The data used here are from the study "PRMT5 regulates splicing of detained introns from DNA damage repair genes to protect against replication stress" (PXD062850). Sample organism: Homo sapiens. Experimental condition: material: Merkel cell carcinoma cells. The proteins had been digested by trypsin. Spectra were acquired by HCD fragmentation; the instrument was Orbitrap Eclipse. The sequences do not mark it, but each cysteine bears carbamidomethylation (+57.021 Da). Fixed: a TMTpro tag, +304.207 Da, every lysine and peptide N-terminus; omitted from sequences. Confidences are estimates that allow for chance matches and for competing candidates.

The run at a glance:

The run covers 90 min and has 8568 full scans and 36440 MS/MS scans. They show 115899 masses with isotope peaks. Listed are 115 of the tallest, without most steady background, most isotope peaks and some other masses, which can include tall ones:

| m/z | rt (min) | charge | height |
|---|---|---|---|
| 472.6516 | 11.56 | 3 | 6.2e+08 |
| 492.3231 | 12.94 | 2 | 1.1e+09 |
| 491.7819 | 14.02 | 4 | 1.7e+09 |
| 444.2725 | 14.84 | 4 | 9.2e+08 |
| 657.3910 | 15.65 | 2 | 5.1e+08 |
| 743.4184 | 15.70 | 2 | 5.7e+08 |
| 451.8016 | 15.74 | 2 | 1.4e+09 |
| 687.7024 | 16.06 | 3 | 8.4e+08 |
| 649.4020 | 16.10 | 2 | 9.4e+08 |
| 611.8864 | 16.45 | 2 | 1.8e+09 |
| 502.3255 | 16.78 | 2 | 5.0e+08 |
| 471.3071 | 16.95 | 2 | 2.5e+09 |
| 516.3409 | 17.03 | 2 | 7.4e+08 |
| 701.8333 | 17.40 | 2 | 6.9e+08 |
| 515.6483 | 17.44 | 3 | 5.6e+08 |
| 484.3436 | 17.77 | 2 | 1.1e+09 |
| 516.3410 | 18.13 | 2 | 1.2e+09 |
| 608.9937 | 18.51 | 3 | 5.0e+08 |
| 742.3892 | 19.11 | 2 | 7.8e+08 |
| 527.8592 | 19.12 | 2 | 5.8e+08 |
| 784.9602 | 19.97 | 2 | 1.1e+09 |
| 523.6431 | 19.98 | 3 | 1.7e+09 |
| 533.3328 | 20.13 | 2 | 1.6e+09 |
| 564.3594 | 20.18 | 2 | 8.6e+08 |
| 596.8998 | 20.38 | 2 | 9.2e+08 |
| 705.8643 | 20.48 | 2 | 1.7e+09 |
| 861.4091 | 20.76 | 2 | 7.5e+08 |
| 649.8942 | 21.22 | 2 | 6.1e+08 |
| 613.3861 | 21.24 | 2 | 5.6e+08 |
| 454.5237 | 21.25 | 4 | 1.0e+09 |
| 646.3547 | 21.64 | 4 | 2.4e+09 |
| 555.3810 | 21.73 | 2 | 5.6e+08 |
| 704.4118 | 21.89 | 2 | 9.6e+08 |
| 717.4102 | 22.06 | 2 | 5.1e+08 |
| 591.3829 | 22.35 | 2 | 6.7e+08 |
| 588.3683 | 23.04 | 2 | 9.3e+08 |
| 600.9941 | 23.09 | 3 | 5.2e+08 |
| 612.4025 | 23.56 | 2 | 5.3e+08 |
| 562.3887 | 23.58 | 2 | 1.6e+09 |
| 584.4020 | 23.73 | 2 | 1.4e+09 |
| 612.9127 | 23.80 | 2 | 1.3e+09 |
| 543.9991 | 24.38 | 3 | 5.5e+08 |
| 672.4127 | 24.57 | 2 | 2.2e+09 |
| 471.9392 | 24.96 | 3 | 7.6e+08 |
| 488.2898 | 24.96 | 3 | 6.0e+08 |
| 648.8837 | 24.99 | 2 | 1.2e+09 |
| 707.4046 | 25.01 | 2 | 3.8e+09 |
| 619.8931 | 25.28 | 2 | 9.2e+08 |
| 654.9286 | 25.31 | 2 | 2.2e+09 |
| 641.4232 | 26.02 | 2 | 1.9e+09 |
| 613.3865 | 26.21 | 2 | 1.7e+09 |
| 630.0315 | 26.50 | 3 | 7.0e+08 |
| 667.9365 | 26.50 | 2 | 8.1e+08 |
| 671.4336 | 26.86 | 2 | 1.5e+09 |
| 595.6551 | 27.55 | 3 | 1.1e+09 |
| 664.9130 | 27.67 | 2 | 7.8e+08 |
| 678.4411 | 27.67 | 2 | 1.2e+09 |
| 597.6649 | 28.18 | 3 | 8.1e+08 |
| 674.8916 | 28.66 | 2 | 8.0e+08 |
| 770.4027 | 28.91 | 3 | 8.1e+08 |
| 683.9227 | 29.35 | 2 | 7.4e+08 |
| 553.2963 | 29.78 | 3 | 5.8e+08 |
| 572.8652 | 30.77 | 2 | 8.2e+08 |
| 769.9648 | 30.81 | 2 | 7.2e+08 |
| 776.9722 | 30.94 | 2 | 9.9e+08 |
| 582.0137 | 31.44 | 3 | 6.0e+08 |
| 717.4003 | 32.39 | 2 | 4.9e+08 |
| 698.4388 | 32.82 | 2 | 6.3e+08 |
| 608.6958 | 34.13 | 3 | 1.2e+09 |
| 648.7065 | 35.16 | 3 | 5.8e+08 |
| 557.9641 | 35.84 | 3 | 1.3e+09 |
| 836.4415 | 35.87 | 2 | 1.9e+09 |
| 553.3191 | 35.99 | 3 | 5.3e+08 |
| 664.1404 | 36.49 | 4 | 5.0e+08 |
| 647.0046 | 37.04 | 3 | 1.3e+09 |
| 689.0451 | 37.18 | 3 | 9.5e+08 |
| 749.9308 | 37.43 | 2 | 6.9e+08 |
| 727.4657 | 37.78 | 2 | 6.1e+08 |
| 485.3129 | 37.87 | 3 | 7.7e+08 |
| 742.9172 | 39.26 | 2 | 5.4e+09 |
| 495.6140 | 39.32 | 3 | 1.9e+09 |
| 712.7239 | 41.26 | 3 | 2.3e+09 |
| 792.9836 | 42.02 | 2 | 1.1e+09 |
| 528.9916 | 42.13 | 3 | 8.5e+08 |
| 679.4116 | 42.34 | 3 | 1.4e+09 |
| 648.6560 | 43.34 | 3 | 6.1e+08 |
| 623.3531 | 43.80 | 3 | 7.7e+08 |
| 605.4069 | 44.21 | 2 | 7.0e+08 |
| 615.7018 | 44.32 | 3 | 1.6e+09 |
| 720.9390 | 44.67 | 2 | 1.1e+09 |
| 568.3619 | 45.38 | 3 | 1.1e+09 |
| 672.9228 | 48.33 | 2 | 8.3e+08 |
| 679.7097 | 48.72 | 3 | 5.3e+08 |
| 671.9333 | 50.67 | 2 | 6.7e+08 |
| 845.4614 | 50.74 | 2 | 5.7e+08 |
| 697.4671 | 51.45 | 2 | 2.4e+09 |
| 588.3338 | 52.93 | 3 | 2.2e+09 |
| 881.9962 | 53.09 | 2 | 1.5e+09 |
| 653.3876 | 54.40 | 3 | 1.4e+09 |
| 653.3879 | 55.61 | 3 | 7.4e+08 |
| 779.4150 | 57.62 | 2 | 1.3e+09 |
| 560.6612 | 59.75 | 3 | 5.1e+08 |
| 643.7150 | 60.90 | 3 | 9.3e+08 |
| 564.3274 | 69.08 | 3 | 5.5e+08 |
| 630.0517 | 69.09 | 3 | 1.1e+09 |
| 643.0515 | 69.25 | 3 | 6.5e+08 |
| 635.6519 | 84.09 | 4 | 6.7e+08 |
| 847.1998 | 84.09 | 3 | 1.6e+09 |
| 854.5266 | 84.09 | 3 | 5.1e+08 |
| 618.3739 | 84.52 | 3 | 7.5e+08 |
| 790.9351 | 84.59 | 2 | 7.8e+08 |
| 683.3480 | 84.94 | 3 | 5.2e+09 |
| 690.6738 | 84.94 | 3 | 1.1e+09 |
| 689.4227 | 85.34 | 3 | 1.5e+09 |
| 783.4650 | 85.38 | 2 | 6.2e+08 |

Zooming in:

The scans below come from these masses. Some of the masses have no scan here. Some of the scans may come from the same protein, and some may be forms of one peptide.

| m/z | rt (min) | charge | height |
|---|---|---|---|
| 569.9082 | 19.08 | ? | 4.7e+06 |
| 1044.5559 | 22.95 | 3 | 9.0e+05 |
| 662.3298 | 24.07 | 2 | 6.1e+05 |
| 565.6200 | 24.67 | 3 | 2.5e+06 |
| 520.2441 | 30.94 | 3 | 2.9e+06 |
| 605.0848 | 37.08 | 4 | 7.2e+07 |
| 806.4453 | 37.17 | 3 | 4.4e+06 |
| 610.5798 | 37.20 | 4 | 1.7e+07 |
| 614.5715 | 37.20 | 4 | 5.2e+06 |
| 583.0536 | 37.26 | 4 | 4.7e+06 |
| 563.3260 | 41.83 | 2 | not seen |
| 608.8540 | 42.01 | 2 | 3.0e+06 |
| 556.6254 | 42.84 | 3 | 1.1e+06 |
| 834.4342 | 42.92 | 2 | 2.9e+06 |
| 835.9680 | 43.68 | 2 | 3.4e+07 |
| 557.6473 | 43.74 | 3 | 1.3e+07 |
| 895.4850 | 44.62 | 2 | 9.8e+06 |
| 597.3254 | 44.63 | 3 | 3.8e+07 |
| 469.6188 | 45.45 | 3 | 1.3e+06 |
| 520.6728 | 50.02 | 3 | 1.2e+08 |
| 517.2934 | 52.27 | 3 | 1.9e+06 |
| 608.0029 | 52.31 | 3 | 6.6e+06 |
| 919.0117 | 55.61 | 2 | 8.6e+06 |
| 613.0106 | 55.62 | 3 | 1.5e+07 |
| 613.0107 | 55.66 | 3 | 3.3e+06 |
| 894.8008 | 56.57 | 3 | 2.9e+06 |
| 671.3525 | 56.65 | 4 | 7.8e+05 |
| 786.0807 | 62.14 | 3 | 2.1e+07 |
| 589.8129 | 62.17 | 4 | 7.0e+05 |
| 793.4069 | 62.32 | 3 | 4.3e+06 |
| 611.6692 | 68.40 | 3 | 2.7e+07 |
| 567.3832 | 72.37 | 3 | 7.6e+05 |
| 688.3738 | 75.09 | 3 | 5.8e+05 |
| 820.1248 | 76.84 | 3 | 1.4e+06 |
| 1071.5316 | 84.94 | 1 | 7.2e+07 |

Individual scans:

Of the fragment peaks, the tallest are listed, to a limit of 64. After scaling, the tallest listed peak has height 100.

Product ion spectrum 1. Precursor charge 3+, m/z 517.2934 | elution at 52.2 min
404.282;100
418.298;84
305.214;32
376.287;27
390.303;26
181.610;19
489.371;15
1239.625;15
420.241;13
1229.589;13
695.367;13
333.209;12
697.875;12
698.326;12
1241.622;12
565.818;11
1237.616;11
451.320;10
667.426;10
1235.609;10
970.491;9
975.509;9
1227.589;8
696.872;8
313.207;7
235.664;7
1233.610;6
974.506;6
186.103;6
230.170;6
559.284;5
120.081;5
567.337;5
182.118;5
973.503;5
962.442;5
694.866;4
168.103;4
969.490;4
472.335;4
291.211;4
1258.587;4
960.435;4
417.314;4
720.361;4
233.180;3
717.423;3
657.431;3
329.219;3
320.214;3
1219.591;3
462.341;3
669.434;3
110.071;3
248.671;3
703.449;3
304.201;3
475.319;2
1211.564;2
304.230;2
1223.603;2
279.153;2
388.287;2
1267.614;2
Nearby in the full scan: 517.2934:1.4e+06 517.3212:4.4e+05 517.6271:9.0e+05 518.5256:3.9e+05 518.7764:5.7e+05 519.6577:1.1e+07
Fragment matches: nothing assigned
Peptide call: unidentified

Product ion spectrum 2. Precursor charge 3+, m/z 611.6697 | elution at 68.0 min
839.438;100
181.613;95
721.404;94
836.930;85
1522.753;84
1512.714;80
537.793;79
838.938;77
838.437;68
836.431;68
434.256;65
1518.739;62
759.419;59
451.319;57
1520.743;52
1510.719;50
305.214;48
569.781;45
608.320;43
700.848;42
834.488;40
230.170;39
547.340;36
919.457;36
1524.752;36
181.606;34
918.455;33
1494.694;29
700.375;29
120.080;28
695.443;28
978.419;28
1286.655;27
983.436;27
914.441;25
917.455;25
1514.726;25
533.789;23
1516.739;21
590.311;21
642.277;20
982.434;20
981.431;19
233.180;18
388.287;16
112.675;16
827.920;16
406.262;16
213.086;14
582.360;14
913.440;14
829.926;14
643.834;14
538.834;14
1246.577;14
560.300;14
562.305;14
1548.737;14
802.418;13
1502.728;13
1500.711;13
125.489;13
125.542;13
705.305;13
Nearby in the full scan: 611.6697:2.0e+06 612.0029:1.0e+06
Fragment matches:
| m/z | ion |
|---|---|
| 451.319 | y1+ |
| 582.360 | y2+ |
| 695.443 | y3+ |
| 537.793 | y6++ |
| 1286.655 | y8+ |
| 643.834 | y8++ |
| 700.375 | y9++ |
| 434.256 | b1+ |
| 547.340 | b2+ |
| 759.419 | b4+ |
| 406.262 | a1+ |
| 305.214 | cleaved tag |
Peptide call: ELPDLEDLMK with a sodium ion in place of a proton (+21.982 Da) (unlocalised)
Est. probability: 90%
Runners-up: none in contention

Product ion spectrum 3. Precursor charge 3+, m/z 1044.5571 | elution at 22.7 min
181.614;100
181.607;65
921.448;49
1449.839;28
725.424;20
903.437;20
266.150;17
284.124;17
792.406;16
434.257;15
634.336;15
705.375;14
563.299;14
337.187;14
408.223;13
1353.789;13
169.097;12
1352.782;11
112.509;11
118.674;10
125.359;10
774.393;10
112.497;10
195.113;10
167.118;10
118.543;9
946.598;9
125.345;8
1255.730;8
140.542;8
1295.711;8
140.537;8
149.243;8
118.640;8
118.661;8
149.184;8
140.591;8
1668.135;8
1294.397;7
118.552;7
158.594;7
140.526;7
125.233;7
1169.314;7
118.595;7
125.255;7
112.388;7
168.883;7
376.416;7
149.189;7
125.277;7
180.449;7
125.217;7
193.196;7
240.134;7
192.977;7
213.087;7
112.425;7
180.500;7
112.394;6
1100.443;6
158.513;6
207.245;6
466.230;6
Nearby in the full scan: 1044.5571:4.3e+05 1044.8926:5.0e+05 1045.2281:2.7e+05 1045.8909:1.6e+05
Fragment matches:
| m/z | ion |
|---|---|
| 946.598 | y5+ |
| 1255.730 | y8+ |
| 1352.782 | y9+ |
| 1449.839 | y10+ |
| 725.424 | y10++ |
| 434.257 | b1+ |
| 563.299 | b2+ |
| 634.336 | b3+ |
| 705.375 | b4+ |
| 792.406 | b5+ |
| 921.448 | b6+ |
| 774.393 | b5-H2O+ |
| 903.437 | b6-H2O+ |
| 240.134 | internal-PAA |
| 266.150 | internal-PPA |
| 284.124 | internal-APD |
| 337.187 | internal-PPAA |
| 408.223 | internal-PPAAA |
| 1353.789 | y9+ isotope |
Peptide call: EEAASEPPAAAPDAAPPPPDRPIEK
Est. probability: 90%
Runners-up: none in contention

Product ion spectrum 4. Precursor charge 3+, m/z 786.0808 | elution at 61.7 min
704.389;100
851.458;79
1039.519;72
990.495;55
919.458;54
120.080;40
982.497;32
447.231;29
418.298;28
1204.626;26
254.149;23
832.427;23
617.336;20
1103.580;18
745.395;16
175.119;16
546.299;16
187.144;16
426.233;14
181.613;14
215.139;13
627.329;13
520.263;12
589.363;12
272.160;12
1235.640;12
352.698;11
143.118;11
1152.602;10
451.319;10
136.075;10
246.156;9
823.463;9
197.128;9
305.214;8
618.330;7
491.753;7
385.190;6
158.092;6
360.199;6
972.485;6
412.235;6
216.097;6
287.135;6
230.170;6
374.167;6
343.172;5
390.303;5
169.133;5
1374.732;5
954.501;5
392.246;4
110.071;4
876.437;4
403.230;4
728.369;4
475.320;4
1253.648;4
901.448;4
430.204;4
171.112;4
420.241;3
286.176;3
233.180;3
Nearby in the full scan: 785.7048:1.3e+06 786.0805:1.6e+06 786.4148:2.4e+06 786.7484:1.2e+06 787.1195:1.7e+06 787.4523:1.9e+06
Fragment matches:
| m/z | ion |
|---|---|
| 175.119 | y1+ |
| 246.156 | y2+ |
| 360.199 | y3+ |
| 447.231 | y4+ |
| 546.299 | y5+ |
| 617.336 | y6+ |
| 745.395 | y7+ |
| 832.427 | y8+ |
| 919.458 | y9+ |
| 990.495 | y10+ |
| 1103.580 | y11+ |
| 1204.626 | y12+ |
| 1374.732 | y14+ |
| 418.298 | b1+ |
| 475.320 | b2+ |
| 589.363 | b3+ |
| 704.389 | b4+ |
| 851.458 | b5+ |
| 982.497 | b6+ |
| 1039.519 | b7+ |
| 1152.602 | b8+ |
| 1253.648 | b9+ |
| 158.092 | y1-NH3+ |
| 343.172 | y3-NH3+ |
| 430.204 | y4-NH3+ |
| 728.369 | y7-NH3+ |
| 901.448 | y9-H2O+ |
| 972.485 | y10-H2O+ |
| 1235.640 | b9-H2O+ |
| 390.303 | a1+ |
| 823.463 | a5+ |
| 954.501 | a6+ |
| 143.118 | internal-GI-CO |
| 171.112 | internal-GI |
| 187.144 | internal-IT-CO |
| 197.128 | internal-IT-H2O |
| 215.139 | internal-IT |
| 216.097 | internal-SQ |
| 254.149 | internal-GIT-H2O |
| 272.160 | internal-GIT |
| 286.176 | internal-TLA |
| 287.135 | internal-SQA |
| 374.167 | internal-ASSQ |
| 120.080 | imm. F |
| 305.214 | cleaved tag |
Peptide call: LGNDFMGITLASSQAVSNAR
Est. probability: 99%
Runners-up: none in contention

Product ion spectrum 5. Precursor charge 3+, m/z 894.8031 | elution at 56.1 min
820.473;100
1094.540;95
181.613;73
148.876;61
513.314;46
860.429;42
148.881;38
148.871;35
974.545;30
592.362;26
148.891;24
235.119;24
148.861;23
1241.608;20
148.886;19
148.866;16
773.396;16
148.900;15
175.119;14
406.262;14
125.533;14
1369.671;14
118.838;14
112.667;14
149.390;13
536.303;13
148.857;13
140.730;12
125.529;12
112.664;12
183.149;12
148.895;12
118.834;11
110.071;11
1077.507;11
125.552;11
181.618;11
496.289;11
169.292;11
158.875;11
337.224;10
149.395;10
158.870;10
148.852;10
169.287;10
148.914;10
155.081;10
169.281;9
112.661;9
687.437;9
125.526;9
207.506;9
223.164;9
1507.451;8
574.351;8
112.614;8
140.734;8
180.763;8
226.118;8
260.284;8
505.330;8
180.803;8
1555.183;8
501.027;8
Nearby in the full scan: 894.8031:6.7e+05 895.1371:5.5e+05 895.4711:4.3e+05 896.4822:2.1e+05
Fragment matches:
| m/z | ion |
|---|---|
| 175.119 | y1+ |
| 513.314 | y4+ |
| 773.396 | y6+ |
| 860.429 | y7+ |
| 1094.540 | y9+ |
| 1241.608 | y10+ |
| 1369.671 | y11+ |
| 406.262 | b1+ |
| 505.330 | b2+ |
| 592.362 | b3+ |
| 820.473 | b5+ |
| 974.545 | b7+ |
| 496.289 | y4-NH3+ |
| 1077.507 | y9-NH3+ |
| 574.351 | b3-H2O+ |
| 687.437 | b4-H2O+ |
| 155.081 | internal-PG |
| 226.118 | internal-PQ |
| 235.119 | internal-PH |
| 110.071 | imm. H |
Peptide call: TVSLDPGPLEQFPHSMEPQLR
Est. probability: 99%
Runners-up: none in contention

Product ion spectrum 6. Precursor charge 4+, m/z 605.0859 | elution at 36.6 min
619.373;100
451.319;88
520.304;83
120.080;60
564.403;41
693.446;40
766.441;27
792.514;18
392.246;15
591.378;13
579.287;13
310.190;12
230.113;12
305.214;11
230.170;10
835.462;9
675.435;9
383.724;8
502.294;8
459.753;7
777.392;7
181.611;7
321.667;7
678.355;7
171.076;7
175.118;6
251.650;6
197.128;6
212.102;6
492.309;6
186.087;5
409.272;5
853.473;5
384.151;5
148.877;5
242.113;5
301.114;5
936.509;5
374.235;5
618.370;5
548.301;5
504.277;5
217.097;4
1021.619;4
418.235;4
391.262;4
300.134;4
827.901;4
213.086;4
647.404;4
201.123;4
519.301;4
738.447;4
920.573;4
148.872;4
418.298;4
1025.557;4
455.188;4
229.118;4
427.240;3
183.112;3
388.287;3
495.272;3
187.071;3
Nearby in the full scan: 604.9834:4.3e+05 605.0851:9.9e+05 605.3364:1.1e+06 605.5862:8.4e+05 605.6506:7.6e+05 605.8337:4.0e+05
Fragment matches:
| m/z | ion |
|---|---|
| 451.319 | y1+ |
| 564.403 | y2+ |
| 693.446 | y3+ |
| 792.514 | y4+ |
| 920.573 | y5+ |
| 1021.619 | y6+ |
| 392.246 | b1+ |
| 520.304 | b2+ |
| 619.373 | b3+ |
| 766.441 | b4+ |
| 853.473 | b5+ |
| 1025.557 | b7+ |
| 675.435 | y3-H2O+ |
| 502.294 | b2-H2O+ |
| 835.462 | b5-H2O+ |
| 936.509 | b6-H2O+ |
| 492.309 | a2+ |
| 591.378 | a3+ |
| 738.447 | a4+ |
| 186.087 | internal-GQ |
| 187.071 | internal-AD |
| 201.123 | internal-VE-CO |
| 212.102 | internal-QT-H2O |
| 229.118 | internal-VE |
| 230.113 | internal-QT |
| 301.114 | internal-DGQ |
| 120.080 | imm. F |
| 305.214 | cleaved tag |
Peptide call: SQVFSTAADGQTQVEIK
Est. probability: 99%
Runners-up: none in contention

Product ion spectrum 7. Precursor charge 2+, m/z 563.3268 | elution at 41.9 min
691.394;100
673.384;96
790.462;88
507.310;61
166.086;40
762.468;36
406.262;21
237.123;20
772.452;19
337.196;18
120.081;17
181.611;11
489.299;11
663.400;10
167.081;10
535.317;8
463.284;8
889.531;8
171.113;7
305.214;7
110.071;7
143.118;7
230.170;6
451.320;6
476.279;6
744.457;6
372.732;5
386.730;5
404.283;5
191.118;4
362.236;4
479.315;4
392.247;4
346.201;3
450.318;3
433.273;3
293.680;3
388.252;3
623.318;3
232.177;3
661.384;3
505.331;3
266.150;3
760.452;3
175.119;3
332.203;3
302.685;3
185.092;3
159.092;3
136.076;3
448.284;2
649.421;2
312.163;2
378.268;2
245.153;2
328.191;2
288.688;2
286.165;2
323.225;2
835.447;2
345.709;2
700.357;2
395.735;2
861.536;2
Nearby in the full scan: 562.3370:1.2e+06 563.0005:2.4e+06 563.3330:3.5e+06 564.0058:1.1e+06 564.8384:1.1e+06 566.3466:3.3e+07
Fragment matches:
| m/z | ion |
|---|---|
| 166.086 | y1+ |
| 237.123 | y2+ |
| 406.262 | b1+ |
| 507.310 | b2+ |
| 691.394 | b4+ |
| 790.462 | b5+ |
| 889.531 | b6+ |
| 489.299 | b2-H2O+ |
| 673.384 | b4-H2O+ |
| 772.452 | b5-H2O+ |
| 378.268 | a1+ |
| 479.315 | a2+ |
| 663.400 | a4+ |
| 762.468 | a5+ |
| 861.536 | a6+ |
| 143.118 | internal-VA-CO |
| 167.081 | internal-PS-H2O |
| 171.113 | internal-VA |
| 185.092 | internal-PS |
| 120.081 | imm. F |
| 305.214 | cleaved tag |
Peptide call: TTPSVVAF
Est. probability: 99%
Runners-up: none in contention

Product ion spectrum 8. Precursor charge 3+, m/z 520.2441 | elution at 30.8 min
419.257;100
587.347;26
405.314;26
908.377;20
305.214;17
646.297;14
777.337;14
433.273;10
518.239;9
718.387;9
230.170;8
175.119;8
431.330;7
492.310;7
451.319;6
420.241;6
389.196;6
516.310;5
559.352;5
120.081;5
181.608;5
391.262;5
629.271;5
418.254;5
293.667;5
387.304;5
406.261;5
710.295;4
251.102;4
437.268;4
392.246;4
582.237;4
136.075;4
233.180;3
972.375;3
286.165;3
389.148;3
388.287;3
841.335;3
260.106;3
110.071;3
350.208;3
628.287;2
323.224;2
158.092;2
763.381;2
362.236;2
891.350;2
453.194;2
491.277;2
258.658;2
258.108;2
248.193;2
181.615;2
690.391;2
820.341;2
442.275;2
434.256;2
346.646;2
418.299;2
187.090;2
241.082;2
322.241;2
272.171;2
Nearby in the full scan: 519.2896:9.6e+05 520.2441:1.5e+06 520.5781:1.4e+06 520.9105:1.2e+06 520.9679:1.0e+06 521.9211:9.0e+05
Fragment matches:
| m/z | ion |
|---|---|
| 175.119 | y1+ |
| 453.194 | y3+ |
| 582.237 | y4+ |
| 710.295 | y5+ |
| 841.335 | y6+ |
| 972.375 | y7+ |
| 419.257 | b1+ |
| 516.310 | b2+ |
| 587.347 | b3+ |
| 718.387 | b4+ |
| 158.092 | y1-NH3+ |
| 389.196 | y3-CH4SO+ |
| 518.239 | y4-CH4SO+ |
| 646.297 | y5-CH4SO+ |
| 346.646 | y5-H2O++ |
| 777.337 | y6-CH4SO+ |
| 908.377 | y7-CH4SO+ |
| 391.262 | a1+ |
| 559.352 | a3+ |
| 690.391 | a4+ |
| 258.108 | internal-QE |
| 260.106 | internal-MQ |
| 389.148 | internal-MQE |
| 305.214 | cleaved tag |
Peptide call: NPAMMQEM(+15.99)MR
Est. probability: 50%
Runners-up: NPAMMQEMM(+15.99)R (prob. 50%)

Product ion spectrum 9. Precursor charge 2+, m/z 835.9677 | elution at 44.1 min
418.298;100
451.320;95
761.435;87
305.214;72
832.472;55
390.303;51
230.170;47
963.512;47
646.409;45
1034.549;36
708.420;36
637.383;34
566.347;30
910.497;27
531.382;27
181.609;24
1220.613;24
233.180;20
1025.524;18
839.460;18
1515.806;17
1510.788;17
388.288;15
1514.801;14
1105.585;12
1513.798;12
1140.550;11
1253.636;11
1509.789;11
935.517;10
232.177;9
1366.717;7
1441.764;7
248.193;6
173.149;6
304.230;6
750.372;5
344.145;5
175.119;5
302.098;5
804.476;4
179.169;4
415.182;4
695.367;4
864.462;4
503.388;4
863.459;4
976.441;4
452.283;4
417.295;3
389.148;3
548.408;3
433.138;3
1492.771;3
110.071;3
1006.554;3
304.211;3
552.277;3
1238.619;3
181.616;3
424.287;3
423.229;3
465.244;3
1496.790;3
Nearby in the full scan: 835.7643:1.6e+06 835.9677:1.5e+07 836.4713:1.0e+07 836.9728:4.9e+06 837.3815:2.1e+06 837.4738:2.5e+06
Fragment matches:
| m/z | ion |
|---|---|
| 451.320 | y1+ |
| 566.347 | y2+ |
| 637.383 | y3+ |
| 708.420 | y4+ |
| 839.460 | y5+ |
| 910.497 | y6+ |
| 1025.524 | y7+ |
| 1140.550 | y8+ |
| 1253.636 | y9+ |
| 418.298 | b1+ |
| 531.382 | b2+ |
| 646.409 | b3+ |
| 761.435 | b4+ |
| 832.472 | b5+ |
| 963.512 | b6+ |
| 1034.549 | b7+ |
| 1105.585 | b8+ |
| 1220.613 | b9+ |
| 390.303 | a1+ |
| 503.388 | a2+ |
| 804.476 | a5+ |
| 935.517 | a6+ |
| 1006.554 | a7+ |
| 302.098 | internal-DDA |
| 344.145 | internal-LDD |
| 389.148 | internal-DAMA |
| 415.182 | internal-LDDA |
| 433.138 | internal-DDAM |
| 305.214 | cleaved tag |
Peptide call: LLDDAMAADK
Est. probability: 99%
Runners-up: none in contention

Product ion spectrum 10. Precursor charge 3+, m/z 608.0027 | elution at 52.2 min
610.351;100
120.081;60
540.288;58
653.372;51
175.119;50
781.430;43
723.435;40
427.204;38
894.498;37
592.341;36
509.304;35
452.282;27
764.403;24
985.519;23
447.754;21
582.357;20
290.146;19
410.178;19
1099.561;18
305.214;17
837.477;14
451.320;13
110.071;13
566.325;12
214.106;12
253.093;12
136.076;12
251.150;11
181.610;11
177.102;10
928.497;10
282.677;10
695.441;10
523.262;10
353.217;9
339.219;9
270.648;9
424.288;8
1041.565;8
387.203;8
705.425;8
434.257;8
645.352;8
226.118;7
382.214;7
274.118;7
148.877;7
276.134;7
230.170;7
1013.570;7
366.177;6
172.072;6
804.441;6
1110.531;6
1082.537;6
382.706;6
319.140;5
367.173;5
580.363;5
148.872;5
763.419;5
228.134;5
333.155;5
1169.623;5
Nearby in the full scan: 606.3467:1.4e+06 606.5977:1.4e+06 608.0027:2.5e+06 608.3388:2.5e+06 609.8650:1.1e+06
Fragment matches:
| m/z | ion |
|---|---|
| 175.119 | y1+ |
| 290.146 | y2+ |
| 427.204 | y3+ |
| 214.106 | y3++ |
| 540.288 | y4+ |
| 270.648 | y4++ |
| 653.372 | y5+ |
| 781.430 | y6+ |
| 928.497 | y7+ |
| 985.519 | y8+ |
| 1099.561 | y9+ |
| 452.282 | b1+ |
| 509.304 | b2+ |
| 610.351 | b3+ |
| 723.435 | b4+ |
| 837.477 | b5+ |
| 894.498 | b6+ |
| 1041.565 | b7+ |
| 1169.623 | b8+ |
| 410.178 | y3-NH3+ |
| 523.262 | y4-NH3+ |
| 763.419 | y6-H2O+ |
| 764.403 | y6-NH3+ |
| 382.214 | y6-H2O++ |
| 382.706 | y6-NH3++ |
| 1082.537 | y9-NH3+ |
| 592.341 | b3-H2O+ |
| 705.425 | b4-H2O+ |
| 424.288 | a1+ |
| 582.357 | a3+ |
| 695.441 | a4+ |
| 1013.570 | a7+ |
| 172.072 | internal-NG |
| 228.134 | internal-LN |
| 251.150 | internal-LH |
| 253.093 | internal-HD |
| 276.134 | internal-FQ |
| 319.140 | internal-NGF |
| 333.155 | internal-GFQ |
| 366.177 | internal-LHD |
| 110.071 | imm. H |
| 120.081 | imm. F |
| 305.214 | cleaved tag |
Peptide call: FGTLNGFQILHDR
Est. probability: 99%
Runners-up: none in contention

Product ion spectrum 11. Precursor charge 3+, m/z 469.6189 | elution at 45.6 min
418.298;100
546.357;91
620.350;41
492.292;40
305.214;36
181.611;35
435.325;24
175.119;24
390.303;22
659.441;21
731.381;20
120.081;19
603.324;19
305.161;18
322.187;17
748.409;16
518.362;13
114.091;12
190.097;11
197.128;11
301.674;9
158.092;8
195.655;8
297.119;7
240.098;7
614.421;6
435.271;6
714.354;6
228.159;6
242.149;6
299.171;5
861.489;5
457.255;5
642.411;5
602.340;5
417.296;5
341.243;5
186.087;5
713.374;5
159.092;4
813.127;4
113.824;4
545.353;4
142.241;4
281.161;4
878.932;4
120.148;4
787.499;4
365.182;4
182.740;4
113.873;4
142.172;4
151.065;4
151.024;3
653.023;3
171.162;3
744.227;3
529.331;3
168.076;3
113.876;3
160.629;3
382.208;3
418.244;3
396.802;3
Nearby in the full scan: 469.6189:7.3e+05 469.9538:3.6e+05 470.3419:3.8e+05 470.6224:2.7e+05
Fragment matches:
| m/z | ion |
|---|---|
| 175.119 | y1+ |
| 322.187 | y2+ |
| 435.271 | y3+ |
| 492.292 | y4+ |
| 620.350 | y5+ |
| 748.409 | y6+ |
| 861.489 | y7+ |
| 418.298 | b1+ |
| 546.357 | b2+ |
| 659.441 | b3+ |
| 787.499 | b4+ |
| 158.092 | y1-NH3+ |
| 305.161 | y2-NH3+ |
| 418.244 | y3-NH3+ |
| 603.324 | y5-NH3+ |
| 731.381 | y6-NH3+ |
| 529.331 | b2-NH3+ |
| 642.411 | b3-NH3+ |
| 390.303 | a1+ |
| 518.362 | a2+ |
| 186.087 | internal-QG |
| 242.149 | internal-QL |
| 299.171 | internal-QGL |
| 120.081 | imm. F |
| 305.214 | cleaved tag |
Peptide call: LQLQQGLFR
Est. probability: 99%
Runners-up: none in contention

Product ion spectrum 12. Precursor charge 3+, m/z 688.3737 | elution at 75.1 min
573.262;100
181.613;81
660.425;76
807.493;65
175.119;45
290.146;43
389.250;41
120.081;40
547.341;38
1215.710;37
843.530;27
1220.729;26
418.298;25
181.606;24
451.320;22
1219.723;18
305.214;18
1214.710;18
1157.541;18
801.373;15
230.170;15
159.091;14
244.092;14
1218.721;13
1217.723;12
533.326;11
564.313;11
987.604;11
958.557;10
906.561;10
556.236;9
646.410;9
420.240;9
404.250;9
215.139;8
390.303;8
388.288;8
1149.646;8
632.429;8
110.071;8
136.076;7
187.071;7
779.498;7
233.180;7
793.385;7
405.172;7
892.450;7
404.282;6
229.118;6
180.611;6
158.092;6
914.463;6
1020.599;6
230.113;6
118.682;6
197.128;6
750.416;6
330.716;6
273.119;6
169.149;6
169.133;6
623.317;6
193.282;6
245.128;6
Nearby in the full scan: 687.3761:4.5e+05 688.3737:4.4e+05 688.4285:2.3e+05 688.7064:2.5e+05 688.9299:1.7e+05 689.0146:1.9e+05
Fragment matches:
| m/z | ion |
|---|---|
| 175.119 | y1+ |
| 290.146 | y2+ |
| 405.172 | y3+ |
| 573.262 | y5+ |
| 801.373 | y7+ |
| 914.463 | y8+ |
| 1157.541 | y11+ |
| 418.298 | b1+ |
| 547.341 | b2+ |
| 660.425 | b3+ |
| 807.493 | b4+ |
| 906.561 | b5+ |
| 1020.599 | b7+ |
| 1149.646 | b8+ |
| 158.092 | y1-NH3+ |
| 273.119 | y2-NH3+ |
| 556.236 | y5-NH3+ |
| 390.303 | a1+ |
| 632.429 | a3+ |
| 779.498 | a4+ |
| 187.071 | internal-GE |
| 229.118 | internal-ID |
| 244.092 | internal-GGE |
| 120.081 | imm. F |
| 305.214 | cleaved tag |
Peptide call: IELFVGGELIDPADDR
Est. probability: 99%
Runners-up: none in contention

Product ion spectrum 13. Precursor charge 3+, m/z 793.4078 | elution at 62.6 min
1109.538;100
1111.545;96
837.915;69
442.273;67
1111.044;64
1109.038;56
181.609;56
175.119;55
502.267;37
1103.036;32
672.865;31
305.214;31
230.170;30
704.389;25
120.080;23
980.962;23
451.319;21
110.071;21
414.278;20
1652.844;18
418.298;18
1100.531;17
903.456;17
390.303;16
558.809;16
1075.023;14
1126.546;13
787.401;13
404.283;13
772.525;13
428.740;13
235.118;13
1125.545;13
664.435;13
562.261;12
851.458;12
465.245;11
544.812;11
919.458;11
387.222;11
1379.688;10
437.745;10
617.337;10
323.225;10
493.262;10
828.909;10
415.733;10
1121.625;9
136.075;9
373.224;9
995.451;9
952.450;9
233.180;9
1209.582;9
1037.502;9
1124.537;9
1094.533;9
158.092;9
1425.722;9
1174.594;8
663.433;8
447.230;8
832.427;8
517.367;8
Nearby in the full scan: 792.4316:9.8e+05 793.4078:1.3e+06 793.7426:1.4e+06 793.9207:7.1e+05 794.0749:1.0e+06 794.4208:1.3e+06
Fragment matches: nothing assigned
Peptide call: not identified

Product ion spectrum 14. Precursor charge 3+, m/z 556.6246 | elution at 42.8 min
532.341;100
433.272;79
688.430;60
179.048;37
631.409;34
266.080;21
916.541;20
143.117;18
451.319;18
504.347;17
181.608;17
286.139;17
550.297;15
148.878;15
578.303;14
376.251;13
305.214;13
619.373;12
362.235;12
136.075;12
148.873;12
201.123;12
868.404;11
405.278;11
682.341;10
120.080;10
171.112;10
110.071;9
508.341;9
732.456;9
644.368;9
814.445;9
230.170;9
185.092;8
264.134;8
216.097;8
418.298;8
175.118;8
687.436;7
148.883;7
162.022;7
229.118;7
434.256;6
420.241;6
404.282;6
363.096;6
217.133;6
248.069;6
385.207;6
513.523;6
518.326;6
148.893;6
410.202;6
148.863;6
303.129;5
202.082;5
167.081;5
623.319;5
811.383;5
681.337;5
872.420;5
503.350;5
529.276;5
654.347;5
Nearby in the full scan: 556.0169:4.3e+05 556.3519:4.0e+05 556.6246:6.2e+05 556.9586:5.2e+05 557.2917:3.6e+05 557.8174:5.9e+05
Fragment matches:
| m/z | ion |
|---|---|
| 179.048 | y1+ |
| 266.080 | y2+ |
| 362.235 | b1+ |
| 433.272 | b2+ |
| 532.341 | b3+ |
| 631.409 | b4+ |
| 688.430 | b5+ |
| 916.541 | b7+ |
| 248.069 | y2-H2O+ |
| 363.096 | y3-NH3+ |
| 405.278 | a2+ |
| 504.347 | a3+ |
| 143.117 | internal-AV-CO |
| 171.112 | internal-AV |
| 201.123 | internal-ID-CO |
| 202.082 | internal-NS |
| 216.097 | internal-TN |
| 229.118 | internal-ID |
| 286.139 | internal-GID |
| 303.129 | internal-TNS |
| 385.207 | internal-VGID |
| 305.214 | cleaved tag |
Peptide call: GAVVGIDLGTTNSC
Est. probability: 99%
Runners-up: none in contention

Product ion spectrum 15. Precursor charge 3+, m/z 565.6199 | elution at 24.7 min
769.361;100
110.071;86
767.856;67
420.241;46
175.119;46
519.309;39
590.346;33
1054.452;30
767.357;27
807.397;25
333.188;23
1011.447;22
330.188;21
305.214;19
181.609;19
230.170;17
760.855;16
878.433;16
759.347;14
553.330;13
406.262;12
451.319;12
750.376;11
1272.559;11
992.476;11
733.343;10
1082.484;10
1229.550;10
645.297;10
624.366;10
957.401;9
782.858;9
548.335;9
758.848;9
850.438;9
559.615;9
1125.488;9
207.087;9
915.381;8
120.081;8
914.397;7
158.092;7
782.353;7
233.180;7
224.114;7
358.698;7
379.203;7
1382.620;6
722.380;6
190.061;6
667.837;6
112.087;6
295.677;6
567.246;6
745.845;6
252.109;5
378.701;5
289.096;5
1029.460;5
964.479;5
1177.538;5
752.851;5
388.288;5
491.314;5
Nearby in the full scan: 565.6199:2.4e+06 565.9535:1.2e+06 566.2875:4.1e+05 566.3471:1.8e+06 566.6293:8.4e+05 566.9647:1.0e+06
Fragment matches:
| m/z | ion |
|---|---|
| 175.119 | y1+ |
| 333.188 | y3+ |
| 645.297 | y11++ |
| 406.262 | b1+ |
| 553.330 | b2+ |
| 624.366 | b3+ |
| 158.092 | y1-NH3+ |
| 957.401 | y8-NH3+ |
| 1054.452 | y9-NH3+ |
| 1125.488 | y10-NH3+ |
| 1272.559 | y11-NH3+ |
| 559.615 | parent-H2O+++ |
| 112.087 | imm. R-NH3 |
| 120.081 | imm. F |
| 305.214 | cleaved tag |
Peptide call: TFAPSFQQEASR plus a sodium ion in place of a proton (+21.982 Da), site not determined
Est. probability: 40%
Runners-up: other (prob. 60%)

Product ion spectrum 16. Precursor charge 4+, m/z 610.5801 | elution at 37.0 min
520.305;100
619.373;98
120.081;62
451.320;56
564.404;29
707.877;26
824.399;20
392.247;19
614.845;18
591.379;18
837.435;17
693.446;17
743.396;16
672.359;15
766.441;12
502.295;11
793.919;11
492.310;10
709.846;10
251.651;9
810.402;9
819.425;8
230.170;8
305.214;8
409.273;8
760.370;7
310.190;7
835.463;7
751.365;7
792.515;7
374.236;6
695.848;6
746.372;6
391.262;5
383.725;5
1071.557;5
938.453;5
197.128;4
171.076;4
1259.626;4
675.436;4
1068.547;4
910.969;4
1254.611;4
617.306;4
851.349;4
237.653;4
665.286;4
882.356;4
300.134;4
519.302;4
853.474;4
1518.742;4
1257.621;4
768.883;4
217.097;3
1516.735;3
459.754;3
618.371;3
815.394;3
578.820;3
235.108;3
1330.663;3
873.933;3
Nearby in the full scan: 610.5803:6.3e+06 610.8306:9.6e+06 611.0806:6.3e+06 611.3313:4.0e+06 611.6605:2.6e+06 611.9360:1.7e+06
Against scan 6, this peptide measures about 21.98 Da heavier. Recurring here: scan 6's b2+, b3+, b4+, b5+, y1+, y2+, y3+ and y4+.
Fragment matches:
| m/z | ion |
|---|---|
| 451.320 | y1+ |
| 564.404 | y2+ |
| 693.446 | y3+ |
| 792.515 | y4+ |
| 672.359 | y9++ |
| 707.877 | y10++ |
| 743.396 | y11++ |
| 793.919 | y12++ |
| 837.435 | y13++ |
| 910.969 | y14++ |
| 392.247 | b1+ |
| 520.305 | b2+ |
| 619.373 | b3+ |
| 766.441 | b4+ |
| 853.474 | b5+ |
| 675.436 | y3-H2O+ |
| 502.295 | b2-H2O+ |
| 835.463 | b5-H2O+ |
| 492.310 | a2+ |
| 591.379 | a3+ |
| 217.097 | internal-FS-H2O |
| 235.108 | internal-FS |
| 120.081 | imm. F |
| 305.214 | cleaved tag |
Peptide call: SQVFSTAADGQTQVEIK, carrying a sodium ion in place of a proton (+21.982 Da) at an undetermined site
Est. probability: 90%
Runners-up: none in contention

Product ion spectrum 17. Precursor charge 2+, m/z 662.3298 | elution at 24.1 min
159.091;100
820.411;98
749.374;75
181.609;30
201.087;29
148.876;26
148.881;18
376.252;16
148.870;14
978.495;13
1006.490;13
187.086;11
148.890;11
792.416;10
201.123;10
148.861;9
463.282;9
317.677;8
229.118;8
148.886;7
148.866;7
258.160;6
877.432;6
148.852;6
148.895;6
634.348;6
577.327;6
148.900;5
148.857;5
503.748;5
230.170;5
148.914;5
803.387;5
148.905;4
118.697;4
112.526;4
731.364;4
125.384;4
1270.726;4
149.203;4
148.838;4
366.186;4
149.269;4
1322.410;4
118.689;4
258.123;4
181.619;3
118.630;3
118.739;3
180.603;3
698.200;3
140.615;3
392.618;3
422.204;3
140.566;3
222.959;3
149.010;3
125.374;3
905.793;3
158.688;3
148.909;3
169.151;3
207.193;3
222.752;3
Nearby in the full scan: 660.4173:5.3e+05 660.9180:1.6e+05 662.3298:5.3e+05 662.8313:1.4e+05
Fragment matches:
| m/z | ion |
|---|---|
| 376.252 | b1+ |
| 463.282 | b2+ |
| 577.327 | b3+ |
| 634.348 | b4+ |
| 749.374 | b5+ |
| 820.411 | b6+ |
| 1006.490 | b7+ |
| 201.087 | y2-H2O+ |
| 731.364 | b5-H2O+ |
| 803.387 | b6-NH3+ |
| 792.416 | a6+ |
| 978.495 | a7+ |
| 201.123 | internal-VE-CO |
| 229.118 | internal-VE |
| 258.123 | internal-AW |
| 159.091 | imm. W |
Peptide call: ASNGDAWVEA
Est. probability: 99%
Runners-up: none in contention

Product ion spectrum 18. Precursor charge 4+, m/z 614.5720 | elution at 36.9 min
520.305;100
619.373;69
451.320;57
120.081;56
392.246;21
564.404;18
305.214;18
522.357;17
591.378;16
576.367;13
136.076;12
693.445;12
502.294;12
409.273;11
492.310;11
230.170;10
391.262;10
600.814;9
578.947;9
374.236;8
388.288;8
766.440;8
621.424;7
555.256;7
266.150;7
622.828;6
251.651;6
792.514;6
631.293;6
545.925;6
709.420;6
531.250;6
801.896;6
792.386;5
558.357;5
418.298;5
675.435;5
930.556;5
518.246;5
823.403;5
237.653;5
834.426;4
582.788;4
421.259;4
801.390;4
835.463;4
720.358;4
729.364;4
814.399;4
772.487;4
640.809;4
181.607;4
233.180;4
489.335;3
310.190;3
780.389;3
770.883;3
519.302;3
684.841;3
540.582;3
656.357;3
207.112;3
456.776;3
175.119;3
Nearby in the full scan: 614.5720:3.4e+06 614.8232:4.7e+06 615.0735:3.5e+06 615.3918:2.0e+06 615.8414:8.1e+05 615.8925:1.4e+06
Compared with scan 6, the neutral mass is about 37.94 Da heavier. Recurring here: that scan's b1+, b2+, b3+, b4+, y1+, y2+, y3+ and y4+.
Fragment matches:
| m/z | ion |
|---|---|
| 451.320 | y1+ |
| 564.404 | y2+ |
| 693.445 | y3+ |
| 792.514 | y4+ |
| 801.896 | y12++ |
| 392.246 | b1+ |
| 520.305 | b2+ |
| 619.373 | b3+ |
| 766.440 | b4+ |
| 675.435 | y3-H2O+ |
| 502.294 | b2-H2O+ |
| 835.463 | b5-H2O+ |
| 492.310 | a2+ |
| 591.378 | a3+ |
| 120.081 | imm. F |
| 305.214 | cleaved tag |
Peptide call: SQVFSTAADGQTQVEIK + a calcium ion in place of two protons (+37.947 Da) (site open)
Est. probability: 90%
Runners-up: none in contention

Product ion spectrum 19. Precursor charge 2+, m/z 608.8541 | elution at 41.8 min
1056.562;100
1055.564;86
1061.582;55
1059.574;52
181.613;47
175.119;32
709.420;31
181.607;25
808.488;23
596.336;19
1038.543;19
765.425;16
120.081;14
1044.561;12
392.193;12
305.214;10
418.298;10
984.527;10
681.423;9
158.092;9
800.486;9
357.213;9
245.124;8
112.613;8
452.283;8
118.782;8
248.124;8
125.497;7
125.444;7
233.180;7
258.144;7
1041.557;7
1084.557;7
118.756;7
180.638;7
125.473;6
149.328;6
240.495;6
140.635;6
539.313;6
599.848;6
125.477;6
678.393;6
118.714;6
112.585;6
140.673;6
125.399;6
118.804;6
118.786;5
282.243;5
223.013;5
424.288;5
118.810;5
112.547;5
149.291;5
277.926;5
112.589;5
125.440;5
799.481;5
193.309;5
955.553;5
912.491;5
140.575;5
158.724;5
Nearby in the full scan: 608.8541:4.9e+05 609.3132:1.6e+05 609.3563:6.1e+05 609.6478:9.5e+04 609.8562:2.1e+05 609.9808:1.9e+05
Fragment matches:
| m/z | ion |
|---|---|
| 175.119 | y1+ |
| 678.393 | y6+ |
| 765.425 | y7+ |
| 452.283 | b1+ |
| 539.313 | b2+ |
| 596.336 | b3+ |
| 709.420 | b4+ |
| 808.488 | b5+ |
| 955.553 | b6+ |
| 158.092 | y1-NH3+ |
| 245.124 | y2-NH3+ |
| 392.193 | y3-NH3+ |
| 424.288 | a1+ |
| 681.423 | a4+ |
| 599.848 | parent-H2O++ |
| 258.144 | internal-SGI |
| 357.213 | internal-SGIV |
| 120.081 | imm. F |
| 305.214 | cleaved tag |
Peptide call: FSGIVFSR
Est. probability: 99%
Runners-up: none in contention

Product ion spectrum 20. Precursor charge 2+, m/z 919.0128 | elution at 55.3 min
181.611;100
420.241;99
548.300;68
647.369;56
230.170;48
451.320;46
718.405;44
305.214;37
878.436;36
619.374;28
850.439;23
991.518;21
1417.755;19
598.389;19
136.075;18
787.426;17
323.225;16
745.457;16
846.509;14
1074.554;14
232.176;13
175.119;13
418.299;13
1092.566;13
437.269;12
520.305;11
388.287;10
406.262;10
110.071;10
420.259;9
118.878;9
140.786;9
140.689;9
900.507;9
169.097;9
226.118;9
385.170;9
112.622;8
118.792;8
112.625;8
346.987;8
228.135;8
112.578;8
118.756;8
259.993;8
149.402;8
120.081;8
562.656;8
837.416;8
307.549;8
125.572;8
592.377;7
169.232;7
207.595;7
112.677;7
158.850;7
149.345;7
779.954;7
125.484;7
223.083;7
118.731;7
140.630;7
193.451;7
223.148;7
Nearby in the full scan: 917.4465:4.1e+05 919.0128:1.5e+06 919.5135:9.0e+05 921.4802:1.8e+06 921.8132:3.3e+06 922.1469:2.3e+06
Fragment matches:
| m/z | ion |
|---|---|
| 451.320 | y1+ |
| 598.389 | y2+ |
| 745.457 | y3+ |
| 846.509 | y4+ |
| 420.241 | b1+ |
| 548.300 | b2+ |
| 647.369 | b3+ |
| 718.405 | b4+ |
| 878.436 | b5+ |
| 991.518 | b6+ |
| 1092.566 | b7+ |
| 1074.554 | b7-H2O+ |
| 520.305 | a2+ |
| 619.374 | a3+ |
| 850.439 | a5+ |
| 228.135 | internal-QV |
| 120.081 | imm. F |
| 305.214 | cleaved tag |
Peptide call: DQVACLTFFK
Est. probability: 99%
Runners-up: none in contention

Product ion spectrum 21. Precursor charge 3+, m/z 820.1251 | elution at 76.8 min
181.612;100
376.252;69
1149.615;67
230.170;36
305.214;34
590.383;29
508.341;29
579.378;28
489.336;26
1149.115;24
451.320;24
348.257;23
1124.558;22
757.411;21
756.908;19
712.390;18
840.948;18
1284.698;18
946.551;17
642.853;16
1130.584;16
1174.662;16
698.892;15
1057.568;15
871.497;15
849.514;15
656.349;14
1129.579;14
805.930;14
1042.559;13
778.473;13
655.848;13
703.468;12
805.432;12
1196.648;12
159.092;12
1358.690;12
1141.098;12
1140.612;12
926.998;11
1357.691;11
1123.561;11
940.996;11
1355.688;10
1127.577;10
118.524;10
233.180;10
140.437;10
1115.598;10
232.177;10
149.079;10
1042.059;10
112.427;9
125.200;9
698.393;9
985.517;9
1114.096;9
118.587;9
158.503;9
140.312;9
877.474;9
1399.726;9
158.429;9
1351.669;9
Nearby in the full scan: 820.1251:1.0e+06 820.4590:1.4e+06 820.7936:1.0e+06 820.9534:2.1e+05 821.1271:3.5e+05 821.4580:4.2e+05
Fragment matches: nothing assigned
Peptide call: unidentified

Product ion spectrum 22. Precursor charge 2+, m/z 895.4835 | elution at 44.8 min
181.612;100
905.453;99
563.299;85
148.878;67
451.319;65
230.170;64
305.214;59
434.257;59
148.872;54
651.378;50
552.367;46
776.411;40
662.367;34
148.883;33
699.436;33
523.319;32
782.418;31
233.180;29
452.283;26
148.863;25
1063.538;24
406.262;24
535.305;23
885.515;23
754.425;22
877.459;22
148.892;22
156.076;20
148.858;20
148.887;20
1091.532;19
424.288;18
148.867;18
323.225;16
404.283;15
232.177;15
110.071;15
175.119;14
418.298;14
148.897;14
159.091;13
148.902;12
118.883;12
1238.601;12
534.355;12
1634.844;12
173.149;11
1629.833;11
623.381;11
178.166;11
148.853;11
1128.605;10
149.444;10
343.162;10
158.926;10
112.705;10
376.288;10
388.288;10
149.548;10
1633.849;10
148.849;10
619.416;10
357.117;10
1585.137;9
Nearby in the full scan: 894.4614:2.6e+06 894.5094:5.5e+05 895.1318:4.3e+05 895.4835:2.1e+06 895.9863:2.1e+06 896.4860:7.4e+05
Fragment matches:
| m/z | ion |
|---|---|
| 451.319 | y1+ |
| 552.367 | y2+ |
| 699.436 | y3+ |
| 885.515 | y4+ |
| 1128.605 | y6+ |
| 434.257 | b1+ |
| 563.299 | b2+ |
| 662.367 | b3+ |
| 776.411 | b4+ |
| 905.453 | b5+ |
| 1091.532 | b6+ |
| 1238.601 | b7+ |
| 534.355 | y2-H2O+ |
| 406.262 | a1+ |
| 535.305 | a2+ |
| 877.459 | a5+ |
| 1063.538 | a6+ |
| 343.162 | internal-EVN |
| 159.091 | imm. W |
| 305.214 | cleaved tag |
Peptide call: EEVNEWFTK
Est. probability: 99%
Runners-up: none in contention

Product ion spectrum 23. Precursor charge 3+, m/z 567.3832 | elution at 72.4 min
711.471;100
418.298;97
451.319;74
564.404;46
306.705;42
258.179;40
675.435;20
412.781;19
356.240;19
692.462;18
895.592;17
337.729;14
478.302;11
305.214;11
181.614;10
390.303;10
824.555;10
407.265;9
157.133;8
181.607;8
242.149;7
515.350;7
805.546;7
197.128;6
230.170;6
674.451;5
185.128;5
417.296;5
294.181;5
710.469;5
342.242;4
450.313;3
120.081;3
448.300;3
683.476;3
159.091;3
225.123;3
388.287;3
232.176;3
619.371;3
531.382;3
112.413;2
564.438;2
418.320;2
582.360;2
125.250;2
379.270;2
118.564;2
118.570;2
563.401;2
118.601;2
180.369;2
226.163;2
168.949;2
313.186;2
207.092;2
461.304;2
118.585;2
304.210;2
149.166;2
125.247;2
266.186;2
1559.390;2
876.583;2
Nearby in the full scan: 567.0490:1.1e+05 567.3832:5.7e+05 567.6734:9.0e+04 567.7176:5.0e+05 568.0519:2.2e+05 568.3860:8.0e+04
Fragment matches:
| m/z | ion |
|---|---|
| 451.319 | y1+ |
| 226.163 | y1++ |
| 564.404 | y2+ |
| 692.462 | y3+ |
| 805.546 | y4+ |
| 876.583 | y5+ |
| 418.298 | b1+ |
| 515.350 | b2+ |
| 711.471 | b4+ |
| 824.555 | b5+ |
| 895.592 | b6+ |
| 674.451 | y3-H2O+ |
| 675.435 | y3-NH3+ |
| 390.303 | a1+ |
| 683.476 | a4+ |
| 157.133 | internal-LA-CO |
| 185.128 | internal-LA |
| 197.128 | internal-PV |
| 242.149 | internal-IQ |
| 294.181 | internal-PPV |
| 313.186 | internal-AIQ |
| 407.265 | internal-PPVL |
| 478.302 | internal-PPVLA |
| 305.214 | cleaved tag |
Peptide call: LPPVLAIQLK
Est. probability: 99%
Runners-up: none in contention

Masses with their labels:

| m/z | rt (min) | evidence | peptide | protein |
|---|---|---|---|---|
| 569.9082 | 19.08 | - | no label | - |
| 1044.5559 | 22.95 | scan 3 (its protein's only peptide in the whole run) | EEAASEPPAAAPDAAPPPPDRPIEK | CASC3 (rests on one peptide) |
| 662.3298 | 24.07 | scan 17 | ASNGDAWVEA | HSPA9 |
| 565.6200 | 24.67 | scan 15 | TFAPSFQQEASR and a sodium ion in place of a proton (+21.982 Da), position not fixed by the fragments (only a guess) | CDCP1, if the peptide is right |
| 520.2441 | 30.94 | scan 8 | NPAMMQEM(+15.99)MR (site uncertain) | UBQLN2 (or a close relative) |
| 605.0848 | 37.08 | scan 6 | SQVFSTAADGQTQVEIK | HSPA9 |
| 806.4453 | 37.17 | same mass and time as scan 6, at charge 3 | SQVFSTAADGQTQVEIK | HSPA9 |
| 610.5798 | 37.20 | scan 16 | SQVFSTAADGQTQVEIK plus a sodium ion in place of a proton (+21.982 Da), site not determined | HSPA9 |
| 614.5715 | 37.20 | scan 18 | SQVFSTAADGQTQVEIK + a calcium ion in place of two protons (+37.947 Da) (site open) | HSPA9 |
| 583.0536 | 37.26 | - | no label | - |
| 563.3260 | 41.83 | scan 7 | TTPSVVAF | HSPA9 |
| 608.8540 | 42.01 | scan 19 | FSGIVFSR | AACS |
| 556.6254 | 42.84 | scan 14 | GAVVGIDLGTTNSC | HSPA9 |
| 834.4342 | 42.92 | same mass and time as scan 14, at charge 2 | GAVVGIDLGTTNSC | HSPA9 |
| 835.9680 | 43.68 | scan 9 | LLDDAMAADK | GLOD4 |
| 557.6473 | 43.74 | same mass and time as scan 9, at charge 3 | LLDDAMAADK | GLOD4 |
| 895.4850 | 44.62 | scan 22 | EEVNEWFTK | MRTO4 |
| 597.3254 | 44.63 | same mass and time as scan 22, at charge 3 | EEVNEWFTK | MRTO4 |
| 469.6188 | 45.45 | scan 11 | LQLQQGLFR | GAN |
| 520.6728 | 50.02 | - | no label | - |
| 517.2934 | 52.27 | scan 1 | no label | - |
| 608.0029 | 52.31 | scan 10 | FGTLNGFQILHDR | USP9X (or a close relative) |
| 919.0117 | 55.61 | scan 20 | DQVACLTFFK | CDCP1 |
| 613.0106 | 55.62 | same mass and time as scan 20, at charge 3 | DQVACLTFFK | CDCP1 |
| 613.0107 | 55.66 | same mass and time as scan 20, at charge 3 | DQVACLTFFK | CDCP1 |
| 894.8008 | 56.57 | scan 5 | TVSLDPGPLEQFPHSMEPQLR | MRTO4 |
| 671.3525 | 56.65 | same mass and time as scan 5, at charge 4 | TVSLDPGPLEQFPHSMEPQLR | MRTO4 |
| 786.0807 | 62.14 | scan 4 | LGNDFMGITLASSQAVSNAR | GLOD4 |
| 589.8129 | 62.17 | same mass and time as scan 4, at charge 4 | LGNDFMGITLASSQAVSNAR | GLOD4 |
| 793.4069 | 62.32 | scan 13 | no label | - |
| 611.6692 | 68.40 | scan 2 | ELPDLEDLMK plus a sodium ion in place of a proton (+21.982 Da), site not determined | GLOD4 |
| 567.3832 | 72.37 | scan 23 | LPPVLAIQLK | USP9X |
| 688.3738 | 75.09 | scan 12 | IELFVGGELIDPADDR | USP9X |
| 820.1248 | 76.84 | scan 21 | no label | - |
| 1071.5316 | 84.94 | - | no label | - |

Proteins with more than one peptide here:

- Scans 2, 4 and 9: 3 peptides of Glyoxalase domain-containing protein 4 (GLOD4, Q9HC38). These scans cover residues 97-116, 225-234 and 289-298 of its 313 residues.
- Scans 5 and 22: 2 peptides of mRNA turnover protein 4 homolog (MRTO4, Q9UKD2). These scans cover residues 110-118 and 134-154 of its 239 residues.
- Scans 6, 7, 14, 16, 17 and 18: 4 peptides of Stress-70 protein, mitochondrial (HSPA9, P38646). These scans cover residues 53-66, 86-93, 147-156 and 469-485 of its 679 residues.
- Scans 10, 12 and 23: 3 peptides of Ubiquitin carboxyl-terminal hydrolase 9X (USP9X, Q93008). These scans cover residues 228-240, 932-947 and 1789-1798 of its 2554 residues. 1 of the peptides could also come from a close relative.